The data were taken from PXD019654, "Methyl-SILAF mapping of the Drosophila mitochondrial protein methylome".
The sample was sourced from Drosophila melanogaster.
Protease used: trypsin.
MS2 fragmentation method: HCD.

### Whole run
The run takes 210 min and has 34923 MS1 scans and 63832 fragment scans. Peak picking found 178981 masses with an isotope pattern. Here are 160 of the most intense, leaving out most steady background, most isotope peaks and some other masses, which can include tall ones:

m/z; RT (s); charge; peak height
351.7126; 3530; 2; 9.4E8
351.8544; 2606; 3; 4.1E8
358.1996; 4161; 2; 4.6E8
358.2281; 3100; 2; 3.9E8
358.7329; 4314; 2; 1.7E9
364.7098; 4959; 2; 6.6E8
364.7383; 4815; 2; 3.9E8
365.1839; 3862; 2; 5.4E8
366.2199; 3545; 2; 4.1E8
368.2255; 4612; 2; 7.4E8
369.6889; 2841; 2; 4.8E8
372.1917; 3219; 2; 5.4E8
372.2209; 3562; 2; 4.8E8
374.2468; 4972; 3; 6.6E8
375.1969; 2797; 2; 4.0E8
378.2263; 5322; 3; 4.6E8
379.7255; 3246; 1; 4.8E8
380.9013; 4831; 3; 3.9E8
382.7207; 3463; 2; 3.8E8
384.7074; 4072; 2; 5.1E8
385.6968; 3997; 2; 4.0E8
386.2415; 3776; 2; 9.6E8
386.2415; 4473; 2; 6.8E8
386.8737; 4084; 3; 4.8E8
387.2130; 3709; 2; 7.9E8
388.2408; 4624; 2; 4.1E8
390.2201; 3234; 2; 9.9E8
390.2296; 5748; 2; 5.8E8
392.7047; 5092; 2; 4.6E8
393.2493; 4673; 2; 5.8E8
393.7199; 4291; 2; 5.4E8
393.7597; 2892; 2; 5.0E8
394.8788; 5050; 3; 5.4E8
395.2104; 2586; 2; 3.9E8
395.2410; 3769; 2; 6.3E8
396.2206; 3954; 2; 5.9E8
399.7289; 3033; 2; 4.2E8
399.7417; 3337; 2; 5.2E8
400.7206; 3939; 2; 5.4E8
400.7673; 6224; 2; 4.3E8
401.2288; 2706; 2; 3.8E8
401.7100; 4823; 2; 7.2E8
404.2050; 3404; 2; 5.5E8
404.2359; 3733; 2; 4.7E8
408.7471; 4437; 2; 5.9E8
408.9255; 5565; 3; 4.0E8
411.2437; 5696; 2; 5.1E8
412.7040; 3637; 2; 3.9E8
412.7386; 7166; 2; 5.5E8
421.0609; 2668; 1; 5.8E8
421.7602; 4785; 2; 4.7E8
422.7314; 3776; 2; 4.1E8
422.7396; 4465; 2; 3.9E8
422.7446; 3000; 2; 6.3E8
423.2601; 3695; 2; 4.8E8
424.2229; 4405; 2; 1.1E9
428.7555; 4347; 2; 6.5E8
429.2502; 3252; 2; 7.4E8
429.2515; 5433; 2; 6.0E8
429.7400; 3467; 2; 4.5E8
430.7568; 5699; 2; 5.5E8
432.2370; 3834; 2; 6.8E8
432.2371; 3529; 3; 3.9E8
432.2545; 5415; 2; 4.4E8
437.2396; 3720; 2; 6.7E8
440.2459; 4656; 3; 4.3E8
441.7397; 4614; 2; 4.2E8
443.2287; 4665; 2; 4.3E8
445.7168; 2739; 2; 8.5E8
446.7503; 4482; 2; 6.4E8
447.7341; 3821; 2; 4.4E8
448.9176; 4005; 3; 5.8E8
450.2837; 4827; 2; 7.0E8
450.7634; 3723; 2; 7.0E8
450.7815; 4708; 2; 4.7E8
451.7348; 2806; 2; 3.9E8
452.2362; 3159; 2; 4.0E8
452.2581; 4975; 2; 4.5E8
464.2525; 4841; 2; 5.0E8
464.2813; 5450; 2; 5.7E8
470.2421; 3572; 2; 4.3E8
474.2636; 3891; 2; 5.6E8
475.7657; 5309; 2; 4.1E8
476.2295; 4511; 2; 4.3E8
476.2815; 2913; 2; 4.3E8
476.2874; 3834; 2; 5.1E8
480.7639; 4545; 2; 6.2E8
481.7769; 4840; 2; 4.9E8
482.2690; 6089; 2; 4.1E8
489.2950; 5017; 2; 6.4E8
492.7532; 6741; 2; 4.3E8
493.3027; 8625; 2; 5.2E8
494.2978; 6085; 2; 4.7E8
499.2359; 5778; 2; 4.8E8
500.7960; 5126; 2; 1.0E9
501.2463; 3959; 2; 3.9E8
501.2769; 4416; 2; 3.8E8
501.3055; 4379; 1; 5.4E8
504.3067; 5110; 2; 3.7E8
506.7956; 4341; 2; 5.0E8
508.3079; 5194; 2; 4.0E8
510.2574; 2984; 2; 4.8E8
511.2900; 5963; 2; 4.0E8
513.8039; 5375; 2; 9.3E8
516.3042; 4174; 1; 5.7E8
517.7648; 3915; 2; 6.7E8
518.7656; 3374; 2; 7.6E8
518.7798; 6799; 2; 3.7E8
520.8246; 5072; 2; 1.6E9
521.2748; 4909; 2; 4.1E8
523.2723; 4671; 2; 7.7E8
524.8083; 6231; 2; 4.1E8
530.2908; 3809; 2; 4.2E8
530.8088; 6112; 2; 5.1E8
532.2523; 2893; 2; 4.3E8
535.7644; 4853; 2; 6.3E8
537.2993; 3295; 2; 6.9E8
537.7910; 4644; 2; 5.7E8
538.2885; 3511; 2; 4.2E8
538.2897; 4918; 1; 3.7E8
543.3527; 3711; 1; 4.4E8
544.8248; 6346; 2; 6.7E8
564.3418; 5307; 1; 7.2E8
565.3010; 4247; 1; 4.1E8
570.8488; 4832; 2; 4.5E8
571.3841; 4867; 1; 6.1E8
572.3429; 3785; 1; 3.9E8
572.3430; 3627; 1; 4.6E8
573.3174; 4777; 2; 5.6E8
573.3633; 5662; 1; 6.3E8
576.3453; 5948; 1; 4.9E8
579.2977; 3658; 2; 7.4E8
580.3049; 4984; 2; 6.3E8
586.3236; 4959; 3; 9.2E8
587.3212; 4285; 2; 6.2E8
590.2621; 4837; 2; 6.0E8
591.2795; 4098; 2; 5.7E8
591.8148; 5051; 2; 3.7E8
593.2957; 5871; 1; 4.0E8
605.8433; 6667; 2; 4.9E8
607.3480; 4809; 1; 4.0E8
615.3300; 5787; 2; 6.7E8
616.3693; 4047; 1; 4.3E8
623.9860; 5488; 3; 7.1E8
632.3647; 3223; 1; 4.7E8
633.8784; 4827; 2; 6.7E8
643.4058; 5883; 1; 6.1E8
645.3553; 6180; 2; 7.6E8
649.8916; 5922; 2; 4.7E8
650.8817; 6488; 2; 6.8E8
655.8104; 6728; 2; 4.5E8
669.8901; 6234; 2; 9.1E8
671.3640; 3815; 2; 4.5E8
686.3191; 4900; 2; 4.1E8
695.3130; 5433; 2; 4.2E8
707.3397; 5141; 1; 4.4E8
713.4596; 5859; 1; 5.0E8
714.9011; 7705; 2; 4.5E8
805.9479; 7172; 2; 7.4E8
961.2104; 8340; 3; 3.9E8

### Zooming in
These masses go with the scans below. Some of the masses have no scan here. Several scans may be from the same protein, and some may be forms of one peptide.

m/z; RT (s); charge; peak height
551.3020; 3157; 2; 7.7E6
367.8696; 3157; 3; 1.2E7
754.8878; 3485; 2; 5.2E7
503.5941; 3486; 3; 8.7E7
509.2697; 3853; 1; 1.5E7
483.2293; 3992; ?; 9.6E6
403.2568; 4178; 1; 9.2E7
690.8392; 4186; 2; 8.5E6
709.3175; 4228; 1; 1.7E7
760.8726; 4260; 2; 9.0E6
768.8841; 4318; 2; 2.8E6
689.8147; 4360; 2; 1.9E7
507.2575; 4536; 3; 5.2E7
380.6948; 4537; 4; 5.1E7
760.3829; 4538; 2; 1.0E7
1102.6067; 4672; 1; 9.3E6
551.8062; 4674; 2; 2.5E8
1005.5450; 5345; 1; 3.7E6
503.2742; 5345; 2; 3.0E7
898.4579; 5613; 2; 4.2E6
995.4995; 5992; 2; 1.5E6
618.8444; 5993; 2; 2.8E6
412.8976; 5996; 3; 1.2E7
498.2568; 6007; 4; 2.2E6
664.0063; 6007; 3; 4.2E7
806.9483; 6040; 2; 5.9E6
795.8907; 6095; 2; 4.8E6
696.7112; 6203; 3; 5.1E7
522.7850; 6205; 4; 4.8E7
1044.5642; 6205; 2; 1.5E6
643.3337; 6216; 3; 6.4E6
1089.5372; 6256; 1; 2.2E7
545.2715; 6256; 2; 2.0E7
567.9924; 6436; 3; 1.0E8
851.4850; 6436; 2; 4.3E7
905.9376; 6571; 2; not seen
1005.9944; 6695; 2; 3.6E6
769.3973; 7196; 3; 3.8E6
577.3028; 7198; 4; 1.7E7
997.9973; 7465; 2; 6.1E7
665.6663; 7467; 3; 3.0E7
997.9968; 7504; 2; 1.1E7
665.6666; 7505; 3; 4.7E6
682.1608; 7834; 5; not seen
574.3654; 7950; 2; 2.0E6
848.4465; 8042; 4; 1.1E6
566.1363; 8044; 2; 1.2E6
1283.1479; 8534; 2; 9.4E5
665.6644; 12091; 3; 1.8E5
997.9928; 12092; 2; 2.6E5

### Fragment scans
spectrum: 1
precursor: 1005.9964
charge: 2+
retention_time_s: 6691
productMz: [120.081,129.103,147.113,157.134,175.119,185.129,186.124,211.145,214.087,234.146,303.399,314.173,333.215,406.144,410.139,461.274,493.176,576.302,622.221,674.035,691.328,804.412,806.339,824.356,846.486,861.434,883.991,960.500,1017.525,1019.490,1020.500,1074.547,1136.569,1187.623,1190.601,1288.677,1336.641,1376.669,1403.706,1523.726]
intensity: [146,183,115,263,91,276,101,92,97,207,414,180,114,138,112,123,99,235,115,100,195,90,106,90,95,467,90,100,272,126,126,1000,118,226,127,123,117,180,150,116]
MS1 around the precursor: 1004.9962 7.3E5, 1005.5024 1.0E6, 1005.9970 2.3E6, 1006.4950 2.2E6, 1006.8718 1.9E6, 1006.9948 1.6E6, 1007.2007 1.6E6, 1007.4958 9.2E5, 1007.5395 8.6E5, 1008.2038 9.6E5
Peak assignments: immonium F (120.081), y_1-H2O (129.103), y_1 (147.113), a_2 (157.134), b_2 (185.129), y_2 (234.146), b_3 (314.173), y_3 (333.215), internal FM(ox)D (410.139), y_5 (576.302), y_6 (691.328), y_7 (804.412), b_7-H2O (806.339), b_7 (824.356), y_8 (861.434), y_9 (960.500), y_10 (1017.525), y_11 (1074.547), y_12 (1187.623), y_13 (1288.677), y_14 (1403.706)
Assignment: AIEFM(ox)DTIGGVGIDNEVSK (0.99)

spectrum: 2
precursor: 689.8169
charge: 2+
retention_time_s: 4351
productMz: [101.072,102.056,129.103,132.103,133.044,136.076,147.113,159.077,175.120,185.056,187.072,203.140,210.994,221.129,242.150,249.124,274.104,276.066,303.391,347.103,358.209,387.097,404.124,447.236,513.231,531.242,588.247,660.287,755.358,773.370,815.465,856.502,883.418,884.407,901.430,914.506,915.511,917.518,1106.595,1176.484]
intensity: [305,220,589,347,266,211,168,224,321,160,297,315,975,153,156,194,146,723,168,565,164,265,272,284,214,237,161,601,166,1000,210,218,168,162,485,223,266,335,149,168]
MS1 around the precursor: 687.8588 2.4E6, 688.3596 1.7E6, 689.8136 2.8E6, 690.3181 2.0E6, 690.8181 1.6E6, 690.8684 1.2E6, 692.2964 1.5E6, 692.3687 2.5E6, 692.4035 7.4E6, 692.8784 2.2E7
Peak assignments: immonium Q (101.072), immonium E (102.056), y_1 (132.103), immonium C(cam) (133.044), y_2 (203.140), b_3 (274.104), internal C(cam)DA (347.103), internal QC(cam)D (404.124), b_5-H2O (513.231), b_5 (531.242), y_5-H2O (588.247), b_6 (660.287), b_7-H2O (755.358), b_7 (773.370), b_8-H2O (883.418), b_8-NH3 (884.407), b_8 (901.430), b_10 (1176.484)
Assignment: SGEKEEIQC(cam)DAL (0.99)

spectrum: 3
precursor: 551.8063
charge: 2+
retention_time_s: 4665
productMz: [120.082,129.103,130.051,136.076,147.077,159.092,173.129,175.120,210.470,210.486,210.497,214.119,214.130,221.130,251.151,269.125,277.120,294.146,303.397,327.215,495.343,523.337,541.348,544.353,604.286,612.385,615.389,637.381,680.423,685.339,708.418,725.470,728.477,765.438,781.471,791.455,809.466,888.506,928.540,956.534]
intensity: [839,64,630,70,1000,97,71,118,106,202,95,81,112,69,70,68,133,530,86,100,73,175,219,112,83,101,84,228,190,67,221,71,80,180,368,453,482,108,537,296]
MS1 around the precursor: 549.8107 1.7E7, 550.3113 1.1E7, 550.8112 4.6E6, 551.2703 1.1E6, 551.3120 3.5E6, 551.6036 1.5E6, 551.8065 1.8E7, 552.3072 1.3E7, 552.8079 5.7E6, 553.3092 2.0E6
Peak assignments: immonium F (120.082), y_1-NH3 (130.051), y_1 (147.077), internal VN (214.119), b_2 (214.130), y_2-NH3 (277.120), y_2 (294.146), b_3 (327.215), a_5 (495.343), b_5 (523.337), b_6 (637.381), a_7 (680.423), b_7 (708.418), a_8 (781.471), b_8-H2O (791.455), b_8 (809.466), a_9 (928.540), b_9 (956.534)
Assignment: GRIPVNATFQ (0.99)

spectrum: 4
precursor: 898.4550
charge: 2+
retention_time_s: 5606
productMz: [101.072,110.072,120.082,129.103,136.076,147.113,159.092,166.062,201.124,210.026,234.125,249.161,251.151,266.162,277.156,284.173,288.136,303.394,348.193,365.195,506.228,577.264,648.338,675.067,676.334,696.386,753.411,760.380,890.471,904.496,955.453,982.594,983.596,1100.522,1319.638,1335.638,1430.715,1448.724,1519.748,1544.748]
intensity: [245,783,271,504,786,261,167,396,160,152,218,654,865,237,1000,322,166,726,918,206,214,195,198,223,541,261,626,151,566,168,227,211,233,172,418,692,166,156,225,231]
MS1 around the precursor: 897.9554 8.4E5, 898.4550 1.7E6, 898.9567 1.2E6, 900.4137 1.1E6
Peak assignments: immonium H (110.072), y_1-H2O (129.103), immonium Y (136.076), y_1 (147.113), a_2 (249.161), internal IH (251.151), y_2-H2O (266.162), b_2 (277.156), y_2 (284.173), b_3 (348.193), y_6 (696.386), y_7 (753.411), y_14++ (760.380), y_8 (890.471), b_10 (1100.522), y_12 (1335.638), y_13-H2O (1430.715), y_13 (1448.724), y_14 (1519.748)
Assignment: IYAIGDC(cam)IHGPMLAHK (0.99)

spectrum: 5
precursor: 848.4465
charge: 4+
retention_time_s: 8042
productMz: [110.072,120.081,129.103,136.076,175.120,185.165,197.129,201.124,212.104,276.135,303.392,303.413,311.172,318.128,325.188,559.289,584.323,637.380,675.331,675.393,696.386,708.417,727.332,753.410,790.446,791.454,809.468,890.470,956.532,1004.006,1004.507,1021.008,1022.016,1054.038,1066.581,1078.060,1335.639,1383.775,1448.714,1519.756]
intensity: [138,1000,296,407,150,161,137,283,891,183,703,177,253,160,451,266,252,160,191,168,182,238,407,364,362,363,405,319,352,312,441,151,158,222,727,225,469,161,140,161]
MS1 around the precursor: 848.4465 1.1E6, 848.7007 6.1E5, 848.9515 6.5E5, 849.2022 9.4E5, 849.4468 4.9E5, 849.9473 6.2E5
Relative to scan 4, this peptide measures about 1594.86 Da heavier. Shared peaks include scan 4's y_6, y_7, y_8, y_12, y_13 and y_14.
Peak assignments: immonium H (110.072), immonium F (120.081), y_1-H2O (129.103), immonium Y (136.076), internal PV (197.129), internal TV (201.124), internal FQ (276.135), internal PVN (311.172), b_11-H2O++ (584.323), b_6 (637.380), y_6 (696.386), b_7 (708.417), y_7 (753.410), b_8-H2O (791.454), b_8 (809.468), y_8 (890.470), b_9 (956.532), y_18++ (1004.507), y_19++ (1054.038), b_10-H2O (1066.581), y_12 (1335.639), b_13 (1383.775), y_13 (1448.714), y_14 (1519.756)
Assignment: GRIPVNATFQTVVPN(deam)IYAIGDC(cam)IHGPMLAHK (0.80) or GRIPVNATFQTVVPNIYAIGDC(cam)IHGPMLAHK with an M+1 precursor (0.10)
A deamidated peptide is hard to tell from a heavier isotope of the unmodified one.

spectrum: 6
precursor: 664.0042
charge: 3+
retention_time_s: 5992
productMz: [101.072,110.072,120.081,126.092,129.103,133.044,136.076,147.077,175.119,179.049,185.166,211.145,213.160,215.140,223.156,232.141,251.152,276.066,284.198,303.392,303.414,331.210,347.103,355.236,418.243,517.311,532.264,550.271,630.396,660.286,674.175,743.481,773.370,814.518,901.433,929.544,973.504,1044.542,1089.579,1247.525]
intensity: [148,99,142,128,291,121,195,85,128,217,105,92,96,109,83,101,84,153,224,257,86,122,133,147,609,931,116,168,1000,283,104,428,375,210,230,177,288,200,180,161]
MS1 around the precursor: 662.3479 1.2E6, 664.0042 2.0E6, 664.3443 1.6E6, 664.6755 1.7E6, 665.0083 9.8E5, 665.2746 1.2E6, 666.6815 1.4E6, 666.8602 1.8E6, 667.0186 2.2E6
Against scan 2, this peptide measures about 611.37 Da heavier. Shared peaks include that scan's b_6, b_7 and b_8. Moved by the same mass: that scan's y_1 to 743.481 (y_7 here), y_2 to 814.518 (y_8 here).
Peak assignments: immonium Q (101.072), immonium C(cam) (133.044), y_1 (175.119), internal LV-CO (185.166), internal LV (213.160), y_2 (232.141), internal C(cam)D (276.066), y_3 (331.210), internal C(cam)DA (347.103), y_4 (418.243), y_5 (517.311), y_6 (630.396), b_6 (660.286), y_7 (743.481), b_7 (773.370), y_8 (814.518), b_8 (901.433), y_9 (929.544), y_10 (1089.579), b_11 (1247.525)
Assignment: SGEKEEIQC(cam)DALLVSVGR (0.99)

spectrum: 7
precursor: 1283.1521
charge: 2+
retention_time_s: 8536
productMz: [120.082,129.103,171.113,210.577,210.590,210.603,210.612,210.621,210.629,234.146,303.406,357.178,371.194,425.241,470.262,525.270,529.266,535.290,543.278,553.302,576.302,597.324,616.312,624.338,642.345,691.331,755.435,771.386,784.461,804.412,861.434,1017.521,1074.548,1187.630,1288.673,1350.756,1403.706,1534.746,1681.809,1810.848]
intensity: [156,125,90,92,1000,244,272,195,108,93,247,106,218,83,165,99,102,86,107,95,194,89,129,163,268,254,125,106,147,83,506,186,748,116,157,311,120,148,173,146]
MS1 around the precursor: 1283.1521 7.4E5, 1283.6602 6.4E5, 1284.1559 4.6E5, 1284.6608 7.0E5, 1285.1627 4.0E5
Against scan 1, this peptide measures about 554.31 Da heavier. The peaks in common include that scan's y_6, y_7, y_8, y_10, y_11, y_12, y_13 and y_14.
Peak assignments: immonium F (120.082), y_1-H2O (129.103), b_2 (171.113), y_2 (234.146), internal GAEV (357.178), b_4 (371.194), b_5 (470.262), b_6-H2O (553.302), y_5 (576.302), b_7-H2O (624.338), b_7 (642.345), y_6 (691.331), b_8 (755.435), y_7 (804.412), y_8 (861.434), y_10 (1017.521), y_11 (1074.548), y_12 (1187.630), y_13 (1288.673), y_14 (1403.706), y_15 (1534.746), y_16 (1681.809), y_17 (1810.848)
Assignment: LGAEVTAIEFMDTIGGVGIDNEVSK (0.99)

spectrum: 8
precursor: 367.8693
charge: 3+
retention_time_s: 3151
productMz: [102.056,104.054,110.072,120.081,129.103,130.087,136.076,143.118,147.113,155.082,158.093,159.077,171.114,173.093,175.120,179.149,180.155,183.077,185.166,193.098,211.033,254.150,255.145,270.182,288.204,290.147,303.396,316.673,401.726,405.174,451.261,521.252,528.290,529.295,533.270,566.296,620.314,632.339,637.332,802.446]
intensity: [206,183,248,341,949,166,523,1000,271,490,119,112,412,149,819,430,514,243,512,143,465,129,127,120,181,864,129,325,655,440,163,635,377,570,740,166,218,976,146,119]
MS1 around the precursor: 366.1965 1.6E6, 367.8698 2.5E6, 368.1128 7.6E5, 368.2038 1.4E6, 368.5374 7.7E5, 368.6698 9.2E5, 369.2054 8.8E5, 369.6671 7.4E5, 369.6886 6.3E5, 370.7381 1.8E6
Peak assignments: a_1 (102.056), y_1-NH3 (158.093), a_2 (173.093), y_1 (175.120), b_2-H2O (183.077), internal VGI (270.182), y_2 (290.147), y_5++ (316.673), y_7++ (401.726), y_3 (405.174), y_8++ (451.261), y_4 (533.270), y_5 (632.339), y_7 (802.446)
Assignment: EAVGIVKDDR (0.99)

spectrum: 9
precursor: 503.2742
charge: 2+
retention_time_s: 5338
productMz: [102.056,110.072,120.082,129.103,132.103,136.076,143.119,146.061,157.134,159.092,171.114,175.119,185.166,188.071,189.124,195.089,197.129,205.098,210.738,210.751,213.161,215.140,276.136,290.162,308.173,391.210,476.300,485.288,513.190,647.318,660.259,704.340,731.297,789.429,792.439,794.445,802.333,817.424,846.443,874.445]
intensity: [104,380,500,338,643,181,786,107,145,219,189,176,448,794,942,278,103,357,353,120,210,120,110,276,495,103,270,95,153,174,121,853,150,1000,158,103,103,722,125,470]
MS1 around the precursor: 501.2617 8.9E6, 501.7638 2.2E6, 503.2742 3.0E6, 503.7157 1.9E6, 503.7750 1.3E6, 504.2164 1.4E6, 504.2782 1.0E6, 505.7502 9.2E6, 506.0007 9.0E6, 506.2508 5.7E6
Peak assignments: immonium E (102.056), y_1 (132.103), immonium Y (136.076), y_2-H2O (171.114), y_2 (189.124), b_5 (647.318), b_6 (704.340), a_7 (789.429), b_7 (817.424), b_8 (874.445)
Assignment: RPYTEGLGL (0.98)

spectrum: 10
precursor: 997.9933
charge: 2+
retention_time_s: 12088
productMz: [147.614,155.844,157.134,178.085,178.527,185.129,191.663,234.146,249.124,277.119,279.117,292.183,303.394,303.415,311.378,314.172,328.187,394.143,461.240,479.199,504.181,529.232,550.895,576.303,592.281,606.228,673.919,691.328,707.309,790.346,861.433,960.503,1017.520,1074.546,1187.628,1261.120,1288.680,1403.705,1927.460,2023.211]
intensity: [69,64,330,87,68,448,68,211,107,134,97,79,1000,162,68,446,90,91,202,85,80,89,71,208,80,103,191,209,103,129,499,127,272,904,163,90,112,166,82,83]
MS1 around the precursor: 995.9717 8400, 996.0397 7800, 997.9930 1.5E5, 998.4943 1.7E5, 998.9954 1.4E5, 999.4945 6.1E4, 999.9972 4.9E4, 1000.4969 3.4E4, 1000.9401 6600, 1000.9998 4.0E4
Compared with scan 1, this peptide measures about 16.01 Da lighter. The peaks in common include scan 1's y_6, y_8, y_9, y_10, y_11, y_12, y_13 and y_14.
Peak assignments: a_2 (157.134), b_2 (185.129), y_2 (234.146), internal EF-CO (249.124), internal EF (277.119), internal FM (279.117), b_3 (314.172), internal FMD (394.143), b_4 (461.240), y_5 (576.303), b_5 (592.281), y_6 (691.328), b_6 (707.309), b_7-H2O (790.346), y_8 (861.433), y_9 (960.503), y_10 (1017.520), y_11 (1074.546), y_12 (1187.628), y_13 (1288.680), y_14 (1403.705)
Assignment: AIEFMDTIGGVGIDNEVSK (0.99)

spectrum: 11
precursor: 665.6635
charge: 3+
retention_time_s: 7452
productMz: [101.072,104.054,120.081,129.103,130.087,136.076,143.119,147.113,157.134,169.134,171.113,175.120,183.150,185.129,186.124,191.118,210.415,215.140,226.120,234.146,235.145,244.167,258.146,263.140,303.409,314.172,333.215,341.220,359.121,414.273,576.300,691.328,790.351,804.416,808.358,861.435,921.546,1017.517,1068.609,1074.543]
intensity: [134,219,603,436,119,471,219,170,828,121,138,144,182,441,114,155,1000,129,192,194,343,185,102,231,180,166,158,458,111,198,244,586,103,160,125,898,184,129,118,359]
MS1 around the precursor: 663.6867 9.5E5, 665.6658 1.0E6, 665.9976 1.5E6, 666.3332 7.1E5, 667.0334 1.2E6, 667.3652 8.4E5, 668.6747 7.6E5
Same neutral mass as scan 10, in a different charge state, but 77 min earlier. Shared peaks include that scan's b_2, b_3, y_2, y_5, y_6, y_8, y_10 and y_11.
Peak assignments: immonium M (104.054), immonium F (120.081), y_1-H2O (129.103), y_1-NH3 (130.087), internal IG-CO (143.119), y_1 (147.113), a_2 (157.134), internal IG (171.113), b_2 (185.129), internal TI (215.140), y_2 (234.146), b_3 (314.172), y_3 (333.215), internal DNE (359.121), y_5 (576.300), y_6 (691.328), b_7-H2O (790.351), y_7 (804.416), b_7 (808.358), y_8 (861.435), y_10 (1017.517), y_11 (1074.543)
Assignment: AIEFMDTIGGVGIDNEVSK (0.99)

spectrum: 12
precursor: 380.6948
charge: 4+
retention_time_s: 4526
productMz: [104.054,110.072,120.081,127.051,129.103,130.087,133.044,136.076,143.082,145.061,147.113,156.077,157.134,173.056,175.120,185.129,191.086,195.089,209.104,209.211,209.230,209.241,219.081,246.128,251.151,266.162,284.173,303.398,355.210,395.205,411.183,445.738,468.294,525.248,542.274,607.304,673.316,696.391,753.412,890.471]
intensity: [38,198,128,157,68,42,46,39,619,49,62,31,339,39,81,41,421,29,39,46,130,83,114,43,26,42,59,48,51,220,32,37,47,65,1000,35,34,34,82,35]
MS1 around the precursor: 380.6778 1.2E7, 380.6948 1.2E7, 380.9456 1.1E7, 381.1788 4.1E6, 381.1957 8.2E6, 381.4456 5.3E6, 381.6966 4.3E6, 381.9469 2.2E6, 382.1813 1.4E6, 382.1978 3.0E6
Relative to scan 4, the neutral mass is about 276.15 Da lighter. Shared peaks include scan 4's y_1, y_2, y_6, y_7 and y_8.
Peak assignments: immonium M (104.054), immonium H (110.072), y_1-H2O (129.103), y_1-NH3 (130.087), immonium C(cam) (133.044), y_1 (147.113), a_2 (157.134), b_2 (185.129), y_2-H2O (266.162), y_2 (284.173), y_3 (355.210), internal C(cam)IH (411.183), y_8++ (445.738), y_4 (468.294), y_6 (696.391), y_7 (753.412), y_8 (890.471)
Assignment: AIGDC(cam)IHGPMLAHK (0.99)

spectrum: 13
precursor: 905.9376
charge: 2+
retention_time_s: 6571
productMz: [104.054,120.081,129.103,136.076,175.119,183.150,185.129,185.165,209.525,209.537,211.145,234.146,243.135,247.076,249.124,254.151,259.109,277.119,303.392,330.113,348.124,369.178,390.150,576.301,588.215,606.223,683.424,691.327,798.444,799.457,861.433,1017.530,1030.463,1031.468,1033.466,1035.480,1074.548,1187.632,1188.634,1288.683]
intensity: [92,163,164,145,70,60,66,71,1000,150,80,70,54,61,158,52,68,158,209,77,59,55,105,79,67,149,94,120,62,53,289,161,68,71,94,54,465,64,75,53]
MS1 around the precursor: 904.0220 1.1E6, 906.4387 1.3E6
Compared with scan 11, this peptide measures about 184.11 Da lighter. Shared peaks include scan 11's y_2, y_5, y_6, y_8, y_10 and y_11.
Peak assignments: immonium M (104.054), immonium F (120.081), y_1-H2O (129.103), y_2 (234.146), internal MD (247.076), a_2 (249.124), b_2-H2O (259.109), b_2 (277.119), internal MDT-H2O (330.113), internal MDT (348.124), b_3-H2O (390.150), y_5 (576.301), b_5-H2O (606.223), y_6 (691.327), y_8 (861.433), y_10 (1017.530), y_11 (1074.548), y_12 (1187.632), y_12 M+1 (1188.634), y_13 (1288.683)
Assignment: EFMDTIGGVGIDNEVSK (0.99)

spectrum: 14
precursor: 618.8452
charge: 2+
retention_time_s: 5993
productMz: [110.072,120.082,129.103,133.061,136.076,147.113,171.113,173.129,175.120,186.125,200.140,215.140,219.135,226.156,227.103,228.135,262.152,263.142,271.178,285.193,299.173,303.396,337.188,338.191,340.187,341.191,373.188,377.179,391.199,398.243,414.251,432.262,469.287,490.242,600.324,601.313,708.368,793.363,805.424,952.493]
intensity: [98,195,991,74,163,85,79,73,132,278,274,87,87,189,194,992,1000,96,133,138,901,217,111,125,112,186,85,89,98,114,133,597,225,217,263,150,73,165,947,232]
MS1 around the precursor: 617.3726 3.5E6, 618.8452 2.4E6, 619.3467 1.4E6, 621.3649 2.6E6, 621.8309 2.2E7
Peak assignments: immonium F (120.082), a_2 (129.103), y_1 (175.120), internal GK (186.125), y_2 (262.152), b_3 (285.193), y_3 (377.179), b_4-H2O (414.251), b_4 (432.262), y_6 (708.368), y_7 (805.424), y_8 (952.493)
Assignment: VGKFPFLAN(deam)SR (0.99)

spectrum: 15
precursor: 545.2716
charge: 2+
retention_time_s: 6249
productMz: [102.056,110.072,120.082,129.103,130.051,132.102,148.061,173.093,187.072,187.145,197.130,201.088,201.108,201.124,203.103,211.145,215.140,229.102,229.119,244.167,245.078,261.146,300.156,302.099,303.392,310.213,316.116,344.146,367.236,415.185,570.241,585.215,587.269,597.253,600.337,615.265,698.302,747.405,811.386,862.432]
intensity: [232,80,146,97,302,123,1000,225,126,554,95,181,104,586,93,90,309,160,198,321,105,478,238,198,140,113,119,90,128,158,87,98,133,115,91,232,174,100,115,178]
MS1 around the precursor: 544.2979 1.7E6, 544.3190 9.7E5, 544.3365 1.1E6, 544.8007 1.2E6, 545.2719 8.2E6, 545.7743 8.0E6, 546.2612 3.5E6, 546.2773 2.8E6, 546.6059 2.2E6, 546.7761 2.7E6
Peak assignments: immonium E (102.056), y_1-H2O (130.051), y_1 (148.061), a_2 (173.093), b_2 (201.088), y_2 (261.146), internal EGL (300.156), internal DEG (302.099), b_3 (316.116), internal DEGL (415.185), a_6 (587.269), b_6-H2O (597.253), b_6 (615.265), b_8-H2O (811.386)
Assignment: AEDEGLITIE (0.99)

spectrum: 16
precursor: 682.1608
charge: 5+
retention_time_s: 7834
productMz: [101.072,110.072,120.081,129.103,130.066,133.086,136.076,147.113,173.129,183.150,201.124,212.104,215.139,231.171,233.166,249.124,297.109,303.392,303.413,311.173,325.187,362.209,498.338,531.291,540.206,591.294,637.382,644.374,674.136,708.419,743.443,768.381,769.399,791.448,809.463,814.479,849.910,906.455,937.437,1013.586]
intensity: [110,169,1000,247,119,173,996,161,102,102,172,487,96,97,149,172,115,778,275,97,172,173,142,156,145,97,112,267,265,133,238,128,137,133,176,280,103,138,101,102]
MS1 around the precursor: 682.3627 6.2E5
Peak assignments: immonium Q (101.072), immonium H (110.072), immonium F (120.081), y_1-H2O (129.103), immonium Y (136.076), y_1 (147.113), internal PVN (311.173), internal PNI (325.187), b_6 (637.382), b_7 (708.419), y_14++ (768.381), y_7 (769.399), b_8-H2O (791.448), b_8 (809.463), y_15++ (849.910), y_8 (906.455)
Assignment: GRIPVNATFQTVVPNIYAIGDC(cam)IHGPM(ox)LAHK with an M+1 precursor (0.85)

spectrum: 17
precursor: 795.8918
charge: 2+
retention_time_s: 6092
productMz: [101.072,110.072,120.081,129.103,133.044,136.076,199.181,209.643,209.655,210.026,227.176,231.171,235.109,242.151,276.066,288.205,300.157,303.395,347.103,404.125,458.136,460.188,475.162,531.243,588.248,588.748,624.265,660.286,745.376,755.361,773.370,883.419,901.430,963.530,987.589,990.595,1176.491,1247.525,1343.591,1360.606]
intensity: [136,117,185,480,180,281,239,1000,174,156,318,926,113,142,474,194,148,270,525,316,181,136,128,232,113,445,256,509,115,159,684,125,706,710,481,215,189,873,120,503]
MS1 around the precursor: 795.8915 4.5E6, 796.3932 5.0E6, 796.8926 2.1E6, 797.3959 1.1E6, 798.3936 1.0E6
Relative to scan 2, this peptide measures about 212.15 Da heavier. Recurring here: scan 2's b_5, b_6, b_7, b_8 and b_10.
Peak assignments: immonium Q (101.072), immonium C(cam) (133.044), internal LL-CO (199.181), internal LL (227.176), y_2 (231.171), internal IQ (242.151), internal C(cam)D (276.066), internal DAL (300.157), internal C(cam)DA (347.103), internal QC(cam)D (404.125), internal C(cam)DAL (460.188), internal QC(cam)DA (475.162), b_5 (531.243), b_10++ (588.748), b_11++ (624.265), b_6 (660.286), a_7 (745.376), b_7-H2O (755.361), b_7 (773.370), b_8-H2O (883.419), b_8 (901.430), b_10 (1176.491), b_11 (1247.525), b_12-NH3 (1343.591), b_12 (1360.606)
Assignment: SGEKEEIQC(cam)DALLV (0.99)

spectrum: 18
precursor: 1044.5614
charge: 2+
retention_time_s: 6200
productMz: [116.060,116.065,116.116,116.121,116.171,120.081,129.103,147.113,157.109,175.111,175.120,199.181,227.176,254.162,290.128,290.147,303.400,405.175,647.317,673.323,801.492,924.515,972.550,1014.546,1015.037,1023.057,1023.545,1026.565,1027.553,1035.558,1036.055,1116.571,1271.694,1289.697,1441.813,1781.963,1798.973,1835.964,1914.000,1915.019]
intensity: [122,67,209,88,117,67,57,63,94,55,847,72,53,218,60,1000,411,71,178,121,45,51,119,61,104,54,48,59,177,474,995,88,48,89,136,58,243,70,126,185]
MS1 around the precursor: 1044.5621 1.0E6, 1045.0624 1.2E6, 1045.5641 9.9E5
Relative to scan 8, this peptide measures about 986.52 Da heavier. Shared peaks include that scan's y_1, y_2 and y_3.
Peak assignments: y_1-H2O (157.109), y_1 (175.120), b_2 (254.162), y_2 (290.147), y_3 (405.175), b_5 (647.317), y_9 (972.550), p-H2O++ (1035.558), p-NH3++ (1036.055), b_10 (1116.571), y_12 (1271.694), y_14 (1441.813), b_17-NH3 (1781.963), b_17 (1798.973), b_18 (1914.000), b_18 M+1 (1915.019)
Assignment: RPYTEGLGLEAVGIVKDDR (0.90)

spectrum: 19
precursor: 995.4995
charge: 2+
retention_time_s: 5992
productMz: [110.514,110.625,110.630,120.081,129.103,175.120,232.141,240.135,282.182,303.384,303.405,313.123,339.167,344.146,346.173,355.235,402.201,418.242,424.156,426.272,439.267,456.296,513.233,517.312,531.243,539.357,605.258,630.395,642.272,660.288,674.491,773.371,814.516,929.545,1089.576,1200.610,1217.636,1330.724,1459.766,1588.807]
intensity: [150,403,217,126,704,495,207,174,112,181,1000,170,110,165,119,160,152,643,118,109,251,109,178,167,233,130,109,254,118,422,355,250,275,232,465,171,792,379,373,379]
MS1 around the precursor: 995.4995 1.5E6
Same neutral mass as scan 6, in a different charge state and at about the same time. The peaks in common include scan 6's y_1, y_2, y_4, y_5, y_6, y_8, y_9 and y_10.
Peak assignments: y_1 (175.120), y_2 (232.141), b_4 (402.201), y_4 (418.242), b_5-H2O (513.233), y_5 (517.312), b_5 (531.243), y_6 (630.395), b_6-H2O (642.272), b_6 (660.288), b_7 (773.371), y_8 (814.516), y_9 (929.545), y_10 (1089.576), y_11-NH3 (1200.610), y_11 (1217.636), y_12 (1330.724), y_13 (1459.766), y_14 (1588.807)
Assignment: SGEKEEIQC(cam)DALLVSVGR (0.99)

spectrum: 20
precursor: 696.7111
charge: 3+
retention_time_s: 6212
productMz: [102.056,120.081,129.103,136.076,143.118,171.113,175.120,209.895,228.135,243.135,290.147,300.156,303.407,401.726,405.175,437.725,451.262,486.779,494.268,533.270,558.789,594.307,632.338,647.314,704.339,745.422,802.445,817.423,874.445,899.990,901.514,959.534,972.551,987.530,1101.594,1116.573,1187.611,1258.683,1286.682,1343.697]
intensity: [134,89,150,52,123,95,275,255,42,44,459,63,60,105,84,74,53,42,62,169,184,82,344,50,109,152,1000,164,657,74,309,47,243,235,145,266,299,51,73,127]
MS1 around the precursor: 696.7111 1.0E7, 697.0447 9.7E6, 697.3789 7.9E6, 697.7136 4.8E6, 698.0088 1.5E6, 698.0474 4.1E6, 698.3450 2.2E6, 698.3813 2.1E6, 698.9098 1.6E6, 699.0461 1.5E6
Same neutral mass as scan 18, at another charge and at about the same time. Shared peaks include scan 18's b_5, b_10, y_1, y_2, y_3 and y_9.
Peak assignments: immonium E (102.056), immonium Y (136.076), internal GL-CO (143.118), internal GL (171.113), y_1 (175.120), internal GLG (228.135), internal LE (243.135), y_2 (290.147), internal EGL (300.156), y_7++ (401.726), y_3 (405.175), b_8++ (437.725), y_8++ (451.262), y_9++ (486.779), b_9++ (494.268), y_4 (533.270), b_10++ (558.789), b_11++ (594.307), y_5 (632.338), b_5 (647.314), b_6 (704.339), y_6 (745.422), y_7 (802.445), b_7 (817.423), b_8 (874.445), b_17++ (899.990), y_8 (901.514), a_9 (959.534), y_9 (972.551), b_9 (987.530), y_10 (1101.594), b_10 (1116.573), b_11 (1187.611), a_12 (1258.683), b_12 (1286.682), b_13 (1343.697)
Assignment: RPYTEGLGLEAVGIVKDDR (0.99)

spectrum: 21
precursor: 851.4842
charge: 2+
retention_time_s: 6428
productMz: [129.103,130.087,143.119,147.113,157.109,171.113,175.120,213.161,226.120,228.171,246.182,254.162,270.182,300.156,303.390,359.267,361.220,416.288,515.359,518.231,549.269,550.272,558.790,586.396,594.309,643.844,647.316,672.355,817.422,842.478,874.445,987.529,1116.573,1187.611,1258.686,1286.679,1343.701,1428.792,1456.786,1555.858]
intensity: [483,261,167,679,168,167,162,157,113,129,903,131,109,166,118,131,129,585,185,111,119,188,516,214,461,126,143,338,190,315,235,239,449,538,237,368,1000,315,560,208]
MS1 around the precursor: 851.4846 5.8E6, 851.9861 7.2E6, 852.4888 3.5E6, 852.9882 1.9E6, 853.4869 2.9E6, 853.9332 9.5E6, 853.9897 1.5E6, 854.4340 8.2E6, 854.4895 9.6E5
Relative to scan 18, the neutral mass is about 386.15 Da lighter. The peaks in common include scan 18's b_2, b_5 and b_10. Moved by the same mass: that scan's y_9 to 586.396 (y_6 here).
Peak assignments: y_1-H2O (129.103), y_1-NH3 (130.087), internal GL-CO (143.119), y_1 (147.113), internal GL (171.113), internal IV (213.161), y_2-H2O (228.171), y_2 (246.182), b_2 (254.162), internal VGI (270.182), internal EGL (300.156), y_3 (359.267), y_4 (416.288), y_5 (515.359), b_10-NH3++ (550.272), b_10++ (558.790), y_6 (586.396), b_11++ (594.309), b_12++ (643.844), b_5 (647.316), b_13++ (672.355), b_7 (817.422), p-H2O++ (842.478), b_8 (874.445), b_9 (987.529), b_10 (1116.573), b_11 (1187.611), a_12 (1258.686), b_12 (1286.679), b_13 (1343.701), a_14 (1428.792), b_14 (1456.786), b_15 (1555.858)
Assignment: RPYTEGLGLEAVGIVK (0.99)

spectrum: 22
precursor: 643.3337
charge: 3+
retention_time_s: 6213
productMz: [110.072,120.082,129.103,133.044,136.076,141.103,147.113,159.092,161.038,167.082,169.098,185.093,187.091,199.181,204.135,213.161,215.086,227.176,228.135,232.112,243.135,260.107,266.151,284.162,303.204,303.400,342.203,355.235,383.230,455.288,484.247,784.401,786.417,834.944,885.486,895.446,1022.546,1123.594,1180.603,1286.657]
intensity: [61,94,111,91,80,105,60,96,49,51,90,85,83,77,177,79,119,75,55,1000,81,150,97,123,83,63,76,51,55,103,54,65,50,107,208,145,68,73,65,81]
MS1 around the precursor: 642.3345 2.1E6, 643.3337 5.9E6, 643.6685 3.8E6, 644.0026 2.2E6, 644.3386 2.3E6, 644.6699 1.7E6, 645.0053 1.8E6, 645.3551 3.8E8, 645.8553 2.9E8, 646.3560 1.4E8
Peak assignments: immonium H (110.072), y_1-H2O (129.103), a_1 (133.044), immonium Y (136.076), y_1 (147.113), immonium W (159.092), internal PS-H2O (167.082), internal PS (185.093), y_2 (204.135), a_2 (232.112), b_2 (260.107), internal VPS-H2O (266.151), internal VPS (284.162), y_3 (303.204), internal VPSV (383.230), y_14++ (786.417), y_15++ (834.944), y_8 (885.486), y_9 (1022.546), y_10 (1123.594), y_11 (1286.657)
Assignment: C(cam)VPSVVYTHPEVAWVGK (0.99)

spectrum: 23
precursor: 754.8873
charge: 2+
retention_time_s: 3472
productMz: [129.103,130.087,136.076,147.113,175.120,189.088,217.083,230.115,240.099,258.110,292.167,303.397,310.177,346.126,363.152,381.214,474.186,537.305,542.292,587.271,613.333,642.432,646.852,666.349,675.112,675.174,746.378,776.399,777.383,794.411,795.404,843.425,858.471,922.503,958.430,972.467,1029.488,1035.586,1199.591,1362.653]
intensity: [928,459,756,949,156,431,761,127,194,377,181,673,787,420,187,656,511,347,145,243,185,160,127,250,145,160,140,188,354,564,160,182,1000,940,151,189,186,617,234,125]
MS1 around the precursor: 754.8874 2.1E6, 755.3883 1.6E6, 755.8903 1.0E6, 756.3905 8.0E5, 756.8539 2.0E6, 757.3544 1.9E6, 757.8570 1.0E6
Peak assignments: y_1-H2O (129.103), y_1-NH3 (130.087), immonium Y (136.076), y_1 (147.113), a_2 (189.088), b_2 (217.083), internal EQ-CO (230.115), internal EQ-H2O (240.099), internal EQ (258.110), y_2-H2O (292.167), y_2 (310.177), b_3 (346.126), y_3 (381.214), b_4 (474.186), y_5 (537.305), b_5 (587.271), y_11++ (646.852), y_6 (666.349), p-NH3++ (746.378), y_7-H2O (776.399), y_7-NH3 (777.383), y_7 (794.411), b_7 (843.425), y_8 (922.503), b_8 (972.467), b_9 (1029.488), y_9 (1035.586), b_11 (1199.591), b_12 (1362.653)
Assignment: SEEQLKQEGVAYK (0.99)

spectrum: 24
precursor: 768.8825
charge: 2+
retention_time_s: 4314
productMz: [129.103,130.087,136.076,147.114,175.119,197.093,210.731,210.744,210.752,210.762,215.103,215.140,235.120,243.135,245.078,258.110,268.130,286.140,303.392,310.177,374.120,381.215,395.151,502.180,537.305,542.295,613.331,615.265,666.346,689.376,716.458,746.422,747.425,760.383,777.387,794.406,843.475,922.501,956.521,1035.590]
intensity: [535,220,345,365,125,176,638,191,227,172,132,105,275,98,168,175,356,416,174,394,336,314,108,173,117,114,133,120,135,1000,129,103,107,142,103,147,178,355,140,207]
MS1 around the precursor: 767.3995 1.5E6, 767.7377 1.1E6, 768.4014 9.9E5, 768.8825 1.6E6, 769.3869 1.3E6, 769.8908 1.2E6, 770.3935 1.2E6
Against scan 23, the neutral mass is about 27.99 Da heavier. Recurring here: scan 23's y_1, y_2, y_3, y_5, y_6, y_7, y_8 and y_9. Shifted by that mass: that scan's b_2 to 245.078, b_3 to 374.120, b_4 to 502.180, b_5 to 615.265.
Peak assignments: y_1-H2O (129.103), y_1-NH3 (130.087), immonium Y (136.076), y_1 (147.114), b_2 (245.078), internal EGV-H2O (268.130), internal EGV (286.140), y_2 (310.177), b_3 (374.120), y_3 (381.215), b_4 (502.180), y_5 (537.305), b_5 (615.265), y_6 (666.346), y_7-NH3 (777.387), y_7 (794.406), y_8 (922.501), y_9 (1035.590)
Assignment: (fo)-SEEQLKQEGVAYK (0.85)

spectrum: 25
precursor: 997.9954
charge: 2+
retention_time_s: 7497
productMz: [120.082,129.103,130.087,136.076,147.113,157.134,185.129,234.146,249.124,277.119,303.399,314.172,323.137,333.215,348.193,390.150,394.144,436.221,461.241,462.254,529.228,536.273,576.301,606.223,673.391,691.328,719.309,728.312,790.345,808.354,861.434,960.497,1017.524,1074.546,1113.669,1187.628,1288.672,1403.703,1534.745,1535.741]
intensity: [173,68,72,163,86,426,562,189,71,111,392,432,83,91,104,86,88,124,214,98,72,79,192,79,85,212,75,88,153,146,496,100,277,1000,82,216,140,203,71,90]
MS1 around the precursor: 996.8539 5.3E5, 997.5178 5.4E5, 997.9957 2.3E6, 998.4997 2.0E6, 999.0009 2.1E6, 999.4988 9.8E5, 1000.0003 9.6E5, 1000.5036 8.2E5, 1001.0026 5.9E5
The same precursor as scan 10, but 77 min earlier. The peaks in common include that scan's y_6, y_8, y_9, y_10, y_11, y_12, y_13 and y_14.
Peak assignments: immonium F (120.082), y_1-H2O (129.103), y_1-NH3 (130.087), y_1 (147.113), a_2 (157.134), b_2 (185.129), y_2 (234.146), internal EF-CO (249.124), internal EF (277.119), b_3 (314.172), y_3 (333.215), internal FMD (394.144), b_4 (461.241), y_4 (462.254), y_5 (576.301), y_6 (691.328), b_7-H2O (790.345), b_7 (808.354), y_8 (861.434), y_9 (960.497), y_10 (1017.524), y_11 (1074.546), y_12 (1187.628), y_13 (1288.672), y_14 (1403.703), y_15 (1534.745), y_15 M+1 (1535.741)
Assignment: AIEFMDTIGGVGIDNEVSK (0.99)

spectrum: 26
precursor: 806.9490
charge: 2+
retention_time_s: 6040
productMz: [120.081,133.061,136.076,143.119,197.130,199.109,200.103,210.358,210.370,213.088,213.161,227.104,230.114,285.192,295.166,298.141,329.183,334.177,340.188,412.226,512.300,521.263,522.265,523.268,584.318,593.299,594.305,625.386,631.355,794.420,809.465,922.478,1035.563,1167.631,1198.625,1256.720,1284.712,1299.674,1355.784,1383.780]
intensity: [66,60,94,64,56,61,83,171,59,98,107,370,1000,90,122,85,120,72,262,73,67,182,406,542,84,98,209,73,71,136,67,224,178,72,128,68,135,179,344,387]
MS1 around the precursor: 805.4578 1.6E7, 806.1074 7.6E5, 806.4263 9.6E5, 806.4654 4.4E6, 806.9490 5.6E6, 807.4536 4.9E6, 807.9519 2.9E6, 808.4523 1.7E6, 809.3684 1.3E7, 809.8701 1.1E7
Peak assignments: immonium F (120.081), y_1 (133.061), y_2-NH3 (213.088), y_2 (230.114), y_3 (329.183), b_11-H2O++ (584.318), b_8 (809.465), b_11-H2O (1167.631), a_12 (1256.720), b_12 (1284.712), a_13 (1355.784), b_13 (1383.780)
Assignment: GRIPVNATFQTVVPN (0.85)

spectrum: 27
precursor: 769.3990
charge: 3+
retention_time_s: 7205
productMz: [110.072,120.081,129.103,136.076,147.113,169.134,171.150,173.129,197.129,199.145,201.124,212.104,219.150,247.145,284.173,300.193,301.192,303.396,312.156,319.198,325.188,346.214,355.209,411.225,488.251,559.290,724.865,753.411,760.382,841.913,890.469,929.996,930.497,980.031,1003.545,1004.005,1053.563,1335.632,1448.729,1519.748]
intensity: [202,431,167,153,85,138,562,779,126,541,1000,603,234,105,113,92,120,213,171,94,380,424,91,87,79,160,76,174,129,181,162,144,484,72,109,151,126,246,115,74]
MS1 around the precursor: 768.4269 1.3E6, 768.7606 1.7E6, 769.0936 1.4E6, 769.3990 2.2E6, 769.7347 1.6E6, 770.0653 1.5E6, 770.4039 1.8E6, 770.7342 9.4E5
Relative to scan 4, this peptide measures about 510.28 Da heavier. Shared peaks include scan 4's y_1, y_2, y_7, y_8, y_12, y_13, y_14 and y_14++.
Peak assignments: immonium H (110.072), y_1-H2O (129.103), immonium Y (136.076), y_1 (147.113), internal VP-CO (169.134), internal VV-CO (171.150), a_2 (173.129), internal VP (197.129), internal VV (199.145), b_2 (201.124), internal PN (212.104), y_2 (284.173), b_3 (300.193), internal PNI (325.188), y_3 (355.209), internal PNIY (488.251), internal PNIYA (559.290), y_13++ (724.865), y_7 (753.411), y_14++ (760.382), y_15++ (841.913), y_8 (890.469), y_9 (1003.545), y_18++ (1004.005), y_12 (1335.632), y_13 (1448.729), y_14 (1519.748)
Assignment: TVVPNIYAIGDC(cam)IHGPMLAHK (0.99)

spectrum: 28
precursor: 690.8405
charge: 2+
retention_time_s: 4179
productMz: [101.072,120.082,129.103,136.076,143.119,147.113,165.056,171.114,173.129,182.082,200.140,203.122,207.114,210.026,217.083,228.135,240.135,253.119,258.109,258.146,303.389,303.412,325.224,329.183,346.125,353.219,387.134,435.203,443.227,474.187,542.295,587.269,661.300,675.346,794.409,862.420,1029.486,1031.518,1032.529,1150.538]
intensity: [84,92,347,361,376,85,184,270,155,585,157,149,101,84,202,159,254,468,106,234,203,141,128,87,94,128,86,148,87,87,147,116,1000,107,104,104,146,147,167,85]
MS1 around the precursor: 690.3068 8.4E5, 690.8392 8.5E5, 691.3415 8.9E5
Relative to scan 23, the neutral mass is about 128.09 Da lighter. Shared peaks include scan 23's b_2, b_3, b_4, b_5 and b_9. Moved by the same mass: scan 23's y_2 to 182.082 (y_1 here), y_3 to 253.119 (y_2 here), y_8 to 794.409 (y_7 here).
Peak assignments: immonium Q (101.072), immonium Y (136.076), y_1 (182.082), b_2 (217.083), internal GVA (228.135), y_2 (253.119), b_3 (346.125), internal KQEG (443.227), b_4 (474.187), b_5 (587.269), y_7 (794.409), b_9 (1029.486)
Assignment: SEEQLKQEGVAY (0.99)

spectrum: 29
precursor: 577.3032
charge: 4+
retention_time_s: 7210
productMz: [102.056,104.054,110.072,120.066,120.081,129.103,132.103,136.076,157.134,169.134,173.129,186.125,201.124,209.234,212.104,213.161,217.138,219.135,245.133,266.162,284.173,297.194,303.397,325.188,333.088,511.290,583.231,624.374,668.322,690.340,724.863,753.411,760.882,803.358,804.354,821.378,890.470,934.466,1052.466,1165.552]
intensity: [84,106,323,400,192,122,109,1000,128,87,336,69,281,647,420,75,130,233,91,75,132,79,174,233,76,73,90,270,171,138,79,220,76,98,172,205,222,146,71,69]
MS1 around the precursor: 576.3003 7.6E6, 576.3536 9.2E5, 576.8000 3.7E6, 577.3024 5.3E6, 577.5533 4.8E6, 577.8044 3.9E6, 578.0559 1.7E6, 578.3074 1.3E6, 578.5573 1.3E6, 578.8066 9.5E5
The same neutral mass as scan 27, at another charge and at about the same time. Shared peaks include scan 27's b_2, y_2, y_7, y_8 and y_13++.
Peak assignments: immonium M (104.054), immonium H (110.072), y_1-H2O (129.103), immonium Y (136.076), a_2 (173.129), b_2 (201.124), internal PN (212.104), internal ML-CO (217.138), internal ML (245.133), y_2-H2O (266.162), y_2 (284.173), internal PNI (325.188), internal GDC(cam) (333.088), b_5 (511.290), b_6 (624.374), y_12++ (668.322), y_13++ (724.863), y_7 (753.411), y_8 (890.470)
Assignment: TVVPNIYAIGDC(cam)IHGPMLAHK (0.90)

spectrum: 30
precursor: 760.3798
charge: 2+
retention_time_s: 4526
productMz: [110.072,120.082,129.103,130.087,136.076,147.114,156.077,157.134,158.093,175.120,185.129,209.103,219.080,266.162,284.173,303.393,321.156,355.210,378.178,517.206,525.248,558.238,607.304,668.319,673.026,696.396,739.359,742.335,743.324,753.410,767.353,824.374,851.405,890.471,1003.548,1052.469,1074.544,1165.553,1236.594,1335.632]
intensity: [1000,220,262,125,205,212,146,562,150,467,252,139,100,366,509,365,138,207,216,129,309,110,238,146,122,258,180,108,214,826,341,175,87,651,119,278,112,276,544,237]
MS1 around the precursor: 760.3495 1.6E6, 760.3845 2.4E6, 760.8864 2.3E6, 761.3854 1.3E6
The same neutral mass as scan 12, at another charge and at about the same time. Recurring here: that scan's b_2, y_1, y_2, y_3, y_6, y_7 and y_8.
Peak assignments: immonium H (110.072), y_1-H2O (129.103), y_1-NH3 (130.087), y_1 (147.114), a_2 (157.134), b_2 (185.129), internal AH (209.103), y_2-H2O (266.162), y_2 (284.173), y_3 (355.210), b_5 (517.206), y_12++ (668.319), y_6 (696.396), a_7 (739.359), y_7 (753.410), b_7 (767.353), b_8 (824.374), y_8 (890.471), y_9 (1003.548), b_10 (1052.469), b_11 (1165.553), b_12 (1236.594), y_12 (1335.632)
Assignment: AIGDC(cam)IHGPMLAHK (0.99)

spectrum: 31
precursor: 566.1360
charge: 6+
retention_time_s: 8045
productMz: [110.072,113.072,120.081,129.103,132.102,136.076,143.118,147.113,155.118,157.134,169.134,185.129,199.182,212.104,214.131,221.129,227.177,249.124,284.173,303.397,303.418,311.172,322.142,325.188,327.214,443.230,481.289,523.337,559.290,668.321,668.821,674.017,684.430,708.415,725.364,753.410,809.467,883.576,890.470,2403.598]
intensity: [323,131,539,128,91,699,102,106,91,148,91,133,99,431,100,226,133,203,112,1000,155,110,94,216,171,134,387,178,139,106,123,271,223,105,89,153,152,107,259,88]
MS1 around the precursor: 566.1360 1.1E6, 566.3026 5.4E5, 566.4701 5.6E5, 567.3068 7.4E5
Peak assignments: immonium H (110.072), immonium F (120.081), y_1-H2O (129.103), immonium Y (136.076), y_1 (147.113), b_2 (214.131), y_2 (284.173), internal PVN (311.172), internal PNI (325.188), b_3 (327.214), b_5 (523.337), internal PNIYA (559.290), y_12++ (668.321), y_12++ M+1 (668.821), b_7 (708.415), y_7 (753.410), b_8 (809.467), y_8 (890.470)
Assignment: GRIPVNATFQTVVPNIYAIGDC(cam)IHGPMLAHK with an M+2 precursor (0.85)

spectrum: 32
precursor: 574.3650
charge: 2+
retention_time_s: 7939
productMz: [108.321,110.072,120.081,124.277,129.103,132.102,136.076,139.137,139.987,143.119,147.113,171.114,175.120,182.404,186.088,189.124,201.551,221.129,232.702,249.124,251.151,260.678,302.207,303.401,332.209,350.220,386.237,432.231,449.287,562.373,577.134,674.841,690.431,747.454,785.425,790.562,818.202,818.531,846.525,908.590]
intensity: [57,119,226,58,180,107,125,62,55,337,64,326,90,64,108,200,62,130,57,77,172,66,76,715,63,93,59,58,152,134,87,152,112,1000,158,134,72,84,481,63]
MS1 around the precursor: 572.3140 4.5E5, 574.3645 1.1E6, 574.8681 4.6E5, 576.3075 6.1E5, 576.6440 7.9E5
Peak assignments: immonium H (110.072), y_1 (132.102), y_2-H2O (171.114), internal GAG (186.088), y_2 (189.124), b_2 (251.151), y_3 (302.207), b_3-H2O (332.209), b_3 (350.220), b_4 (449.287), b_5 (562.373), b_7 (690.431), b_8 (747.454), a_9 (818.531), b_9 (846.525)
Assignment: HLVVIGAGVIGL (0.99)

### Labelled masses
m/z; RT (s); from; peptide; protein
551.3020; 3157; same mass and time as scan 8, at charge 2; EAVGIVKDDR; Dld
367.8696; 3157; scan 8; EAVGIVKDDR; Dld
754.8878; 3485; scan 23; SEEQLKQEGVAYK; Dld
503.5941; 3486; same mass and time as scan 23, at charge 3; SEEQLKQEGVAYK; Dld
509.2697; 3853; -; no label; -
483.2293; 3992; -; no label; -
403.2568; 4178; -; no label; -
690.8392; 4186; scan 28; SEEQLKQEGVAY; Dld
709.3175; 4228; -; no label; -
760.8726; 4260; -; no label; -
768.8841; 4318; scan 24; (fo)-SEEQLKQEGVAYK; Dld
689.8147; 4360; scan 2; SGEKEEIQC(cam)DAL; Dld
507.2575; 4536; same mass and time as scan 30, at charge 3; AIGDC(cam)IHGPMLAHK; Dld
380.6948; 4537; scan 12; AIGDC(cam)IHGPMLAHK; Dld
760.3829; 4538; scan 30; AIGDC(cam)IHGPMLAHK; Dld
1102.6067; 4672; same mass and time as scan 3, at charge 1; GRIPVNATFQ; Dld
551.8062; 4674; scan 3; GRIPVNATFQ; Dld
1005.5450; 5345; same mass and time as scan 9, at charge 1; RPYTEGLGL; Dld
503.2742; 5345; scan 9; RPYTEGLGL; Dld
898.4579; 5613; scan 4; IYAIGDC(cam)IHGPMLAHK; Dld
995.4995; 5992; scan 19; SGEKEEIQC(cam)DALLVSVGR; Dld
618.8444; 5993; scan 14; VGKFPFLAN(deam)SR; Dld
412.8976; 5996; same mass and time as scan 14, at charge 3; VGKFPFLAN(deam)SR; Dld
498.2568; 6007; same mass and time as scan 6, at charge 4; SGEKEEIQC(cam)DALLVSVGR; Dld
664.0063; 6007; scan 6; SGEKEEIQC(cam)DALLVSVGR; Dld
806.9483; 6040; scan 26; GRIPVNATFQTVVPN; Dld
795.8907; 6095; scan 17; SGEKEEIQC(cam)DALLV; Dld
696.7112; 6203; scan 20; RPYTEGLGLEAVGIVKDDR; Dld
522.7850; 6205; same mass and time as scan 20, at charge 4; RPYTEGLGLEAVGIVKDDR; Dld
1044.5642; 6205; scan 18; RPYTEGLGLEAVGIVKDDR; Dld
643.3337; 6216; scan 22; C(cam)VPSVVYTHPEVAWVGK; Dld
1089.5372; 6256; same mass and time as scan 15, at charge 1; AEDEGLITIE; Dld
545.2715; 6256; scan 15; AEDEGLITIE; Dld
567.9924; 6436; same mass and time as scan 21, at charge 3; RPYTEGLGLEAVGIVK; Dld
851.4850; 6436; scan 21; RPYTEGLGLEAVGIVK; Dld
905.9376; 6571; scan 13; EFMDTIGGVGIDNEVSK; Dld
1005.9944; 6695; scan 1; AIEFM(ox)DTIGGVGIDNEVSK; Dld
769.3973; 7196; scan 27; TVVPNIYAIGDC(cam)IHGPMLAHK; Dld
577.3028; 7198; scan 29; TVVPNIYAIGDC(cam)IHGPMLAHK; Dld
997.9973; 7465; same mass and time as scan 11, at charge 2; AIEFMDTIGGVGIDNEVSK; Dld
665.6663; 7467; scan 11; AIEFMDTIGGVGIDNEVSK; Dld
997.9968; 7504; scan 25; AIEFMDTIGGVGIDNEVSK; Dld
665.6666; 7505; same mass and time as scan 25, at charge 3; AIEFMDTIGGVGIDNEVSK; Dld
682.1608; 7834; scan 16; GRIPVNATFQTVVPNIYAIGDC(cam)IHGPM(ox)LAHK with an M+1 precursor; Dld
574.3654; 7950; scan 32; HLVVIGAGVIGL; Dld
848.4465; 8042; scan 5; GRIPVNATFQTVVPN(deam)IYAIGDC(cam)IHGPMLAHK (uncertain); Dld
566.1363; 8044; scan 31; GRIPVNATFQTVVPNIYAIGDC(cam)IHGPMLAHK with an M+2 precursor; Dld
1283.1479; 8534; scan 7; LGAEVTAIEFMDTIGGVGIDNEVSK; Dld
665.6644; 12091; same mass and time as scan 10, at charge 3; AIEFMDTIGGVGIDNEVSK; Dld
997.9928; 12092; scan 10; AIEFMDTIGGVGIDNEVSK; Dld

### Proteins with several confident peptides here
- Scans 1, 2, 3, 4, 5, 6, 7, 8, 9, 10, 11, 12, 13, 14, 15, 16, 17, 18, 19, 20, 21, 22, 23, 24, 25, 26, 27, 28, 29, 30, 31 and 32: 22 peptides of Dihydrolipoyl dehydrogenase (Dld, Q9VVL7). These scans cover residues 211-222, 231-255, 293-370 and 383-423 of its 504 residues.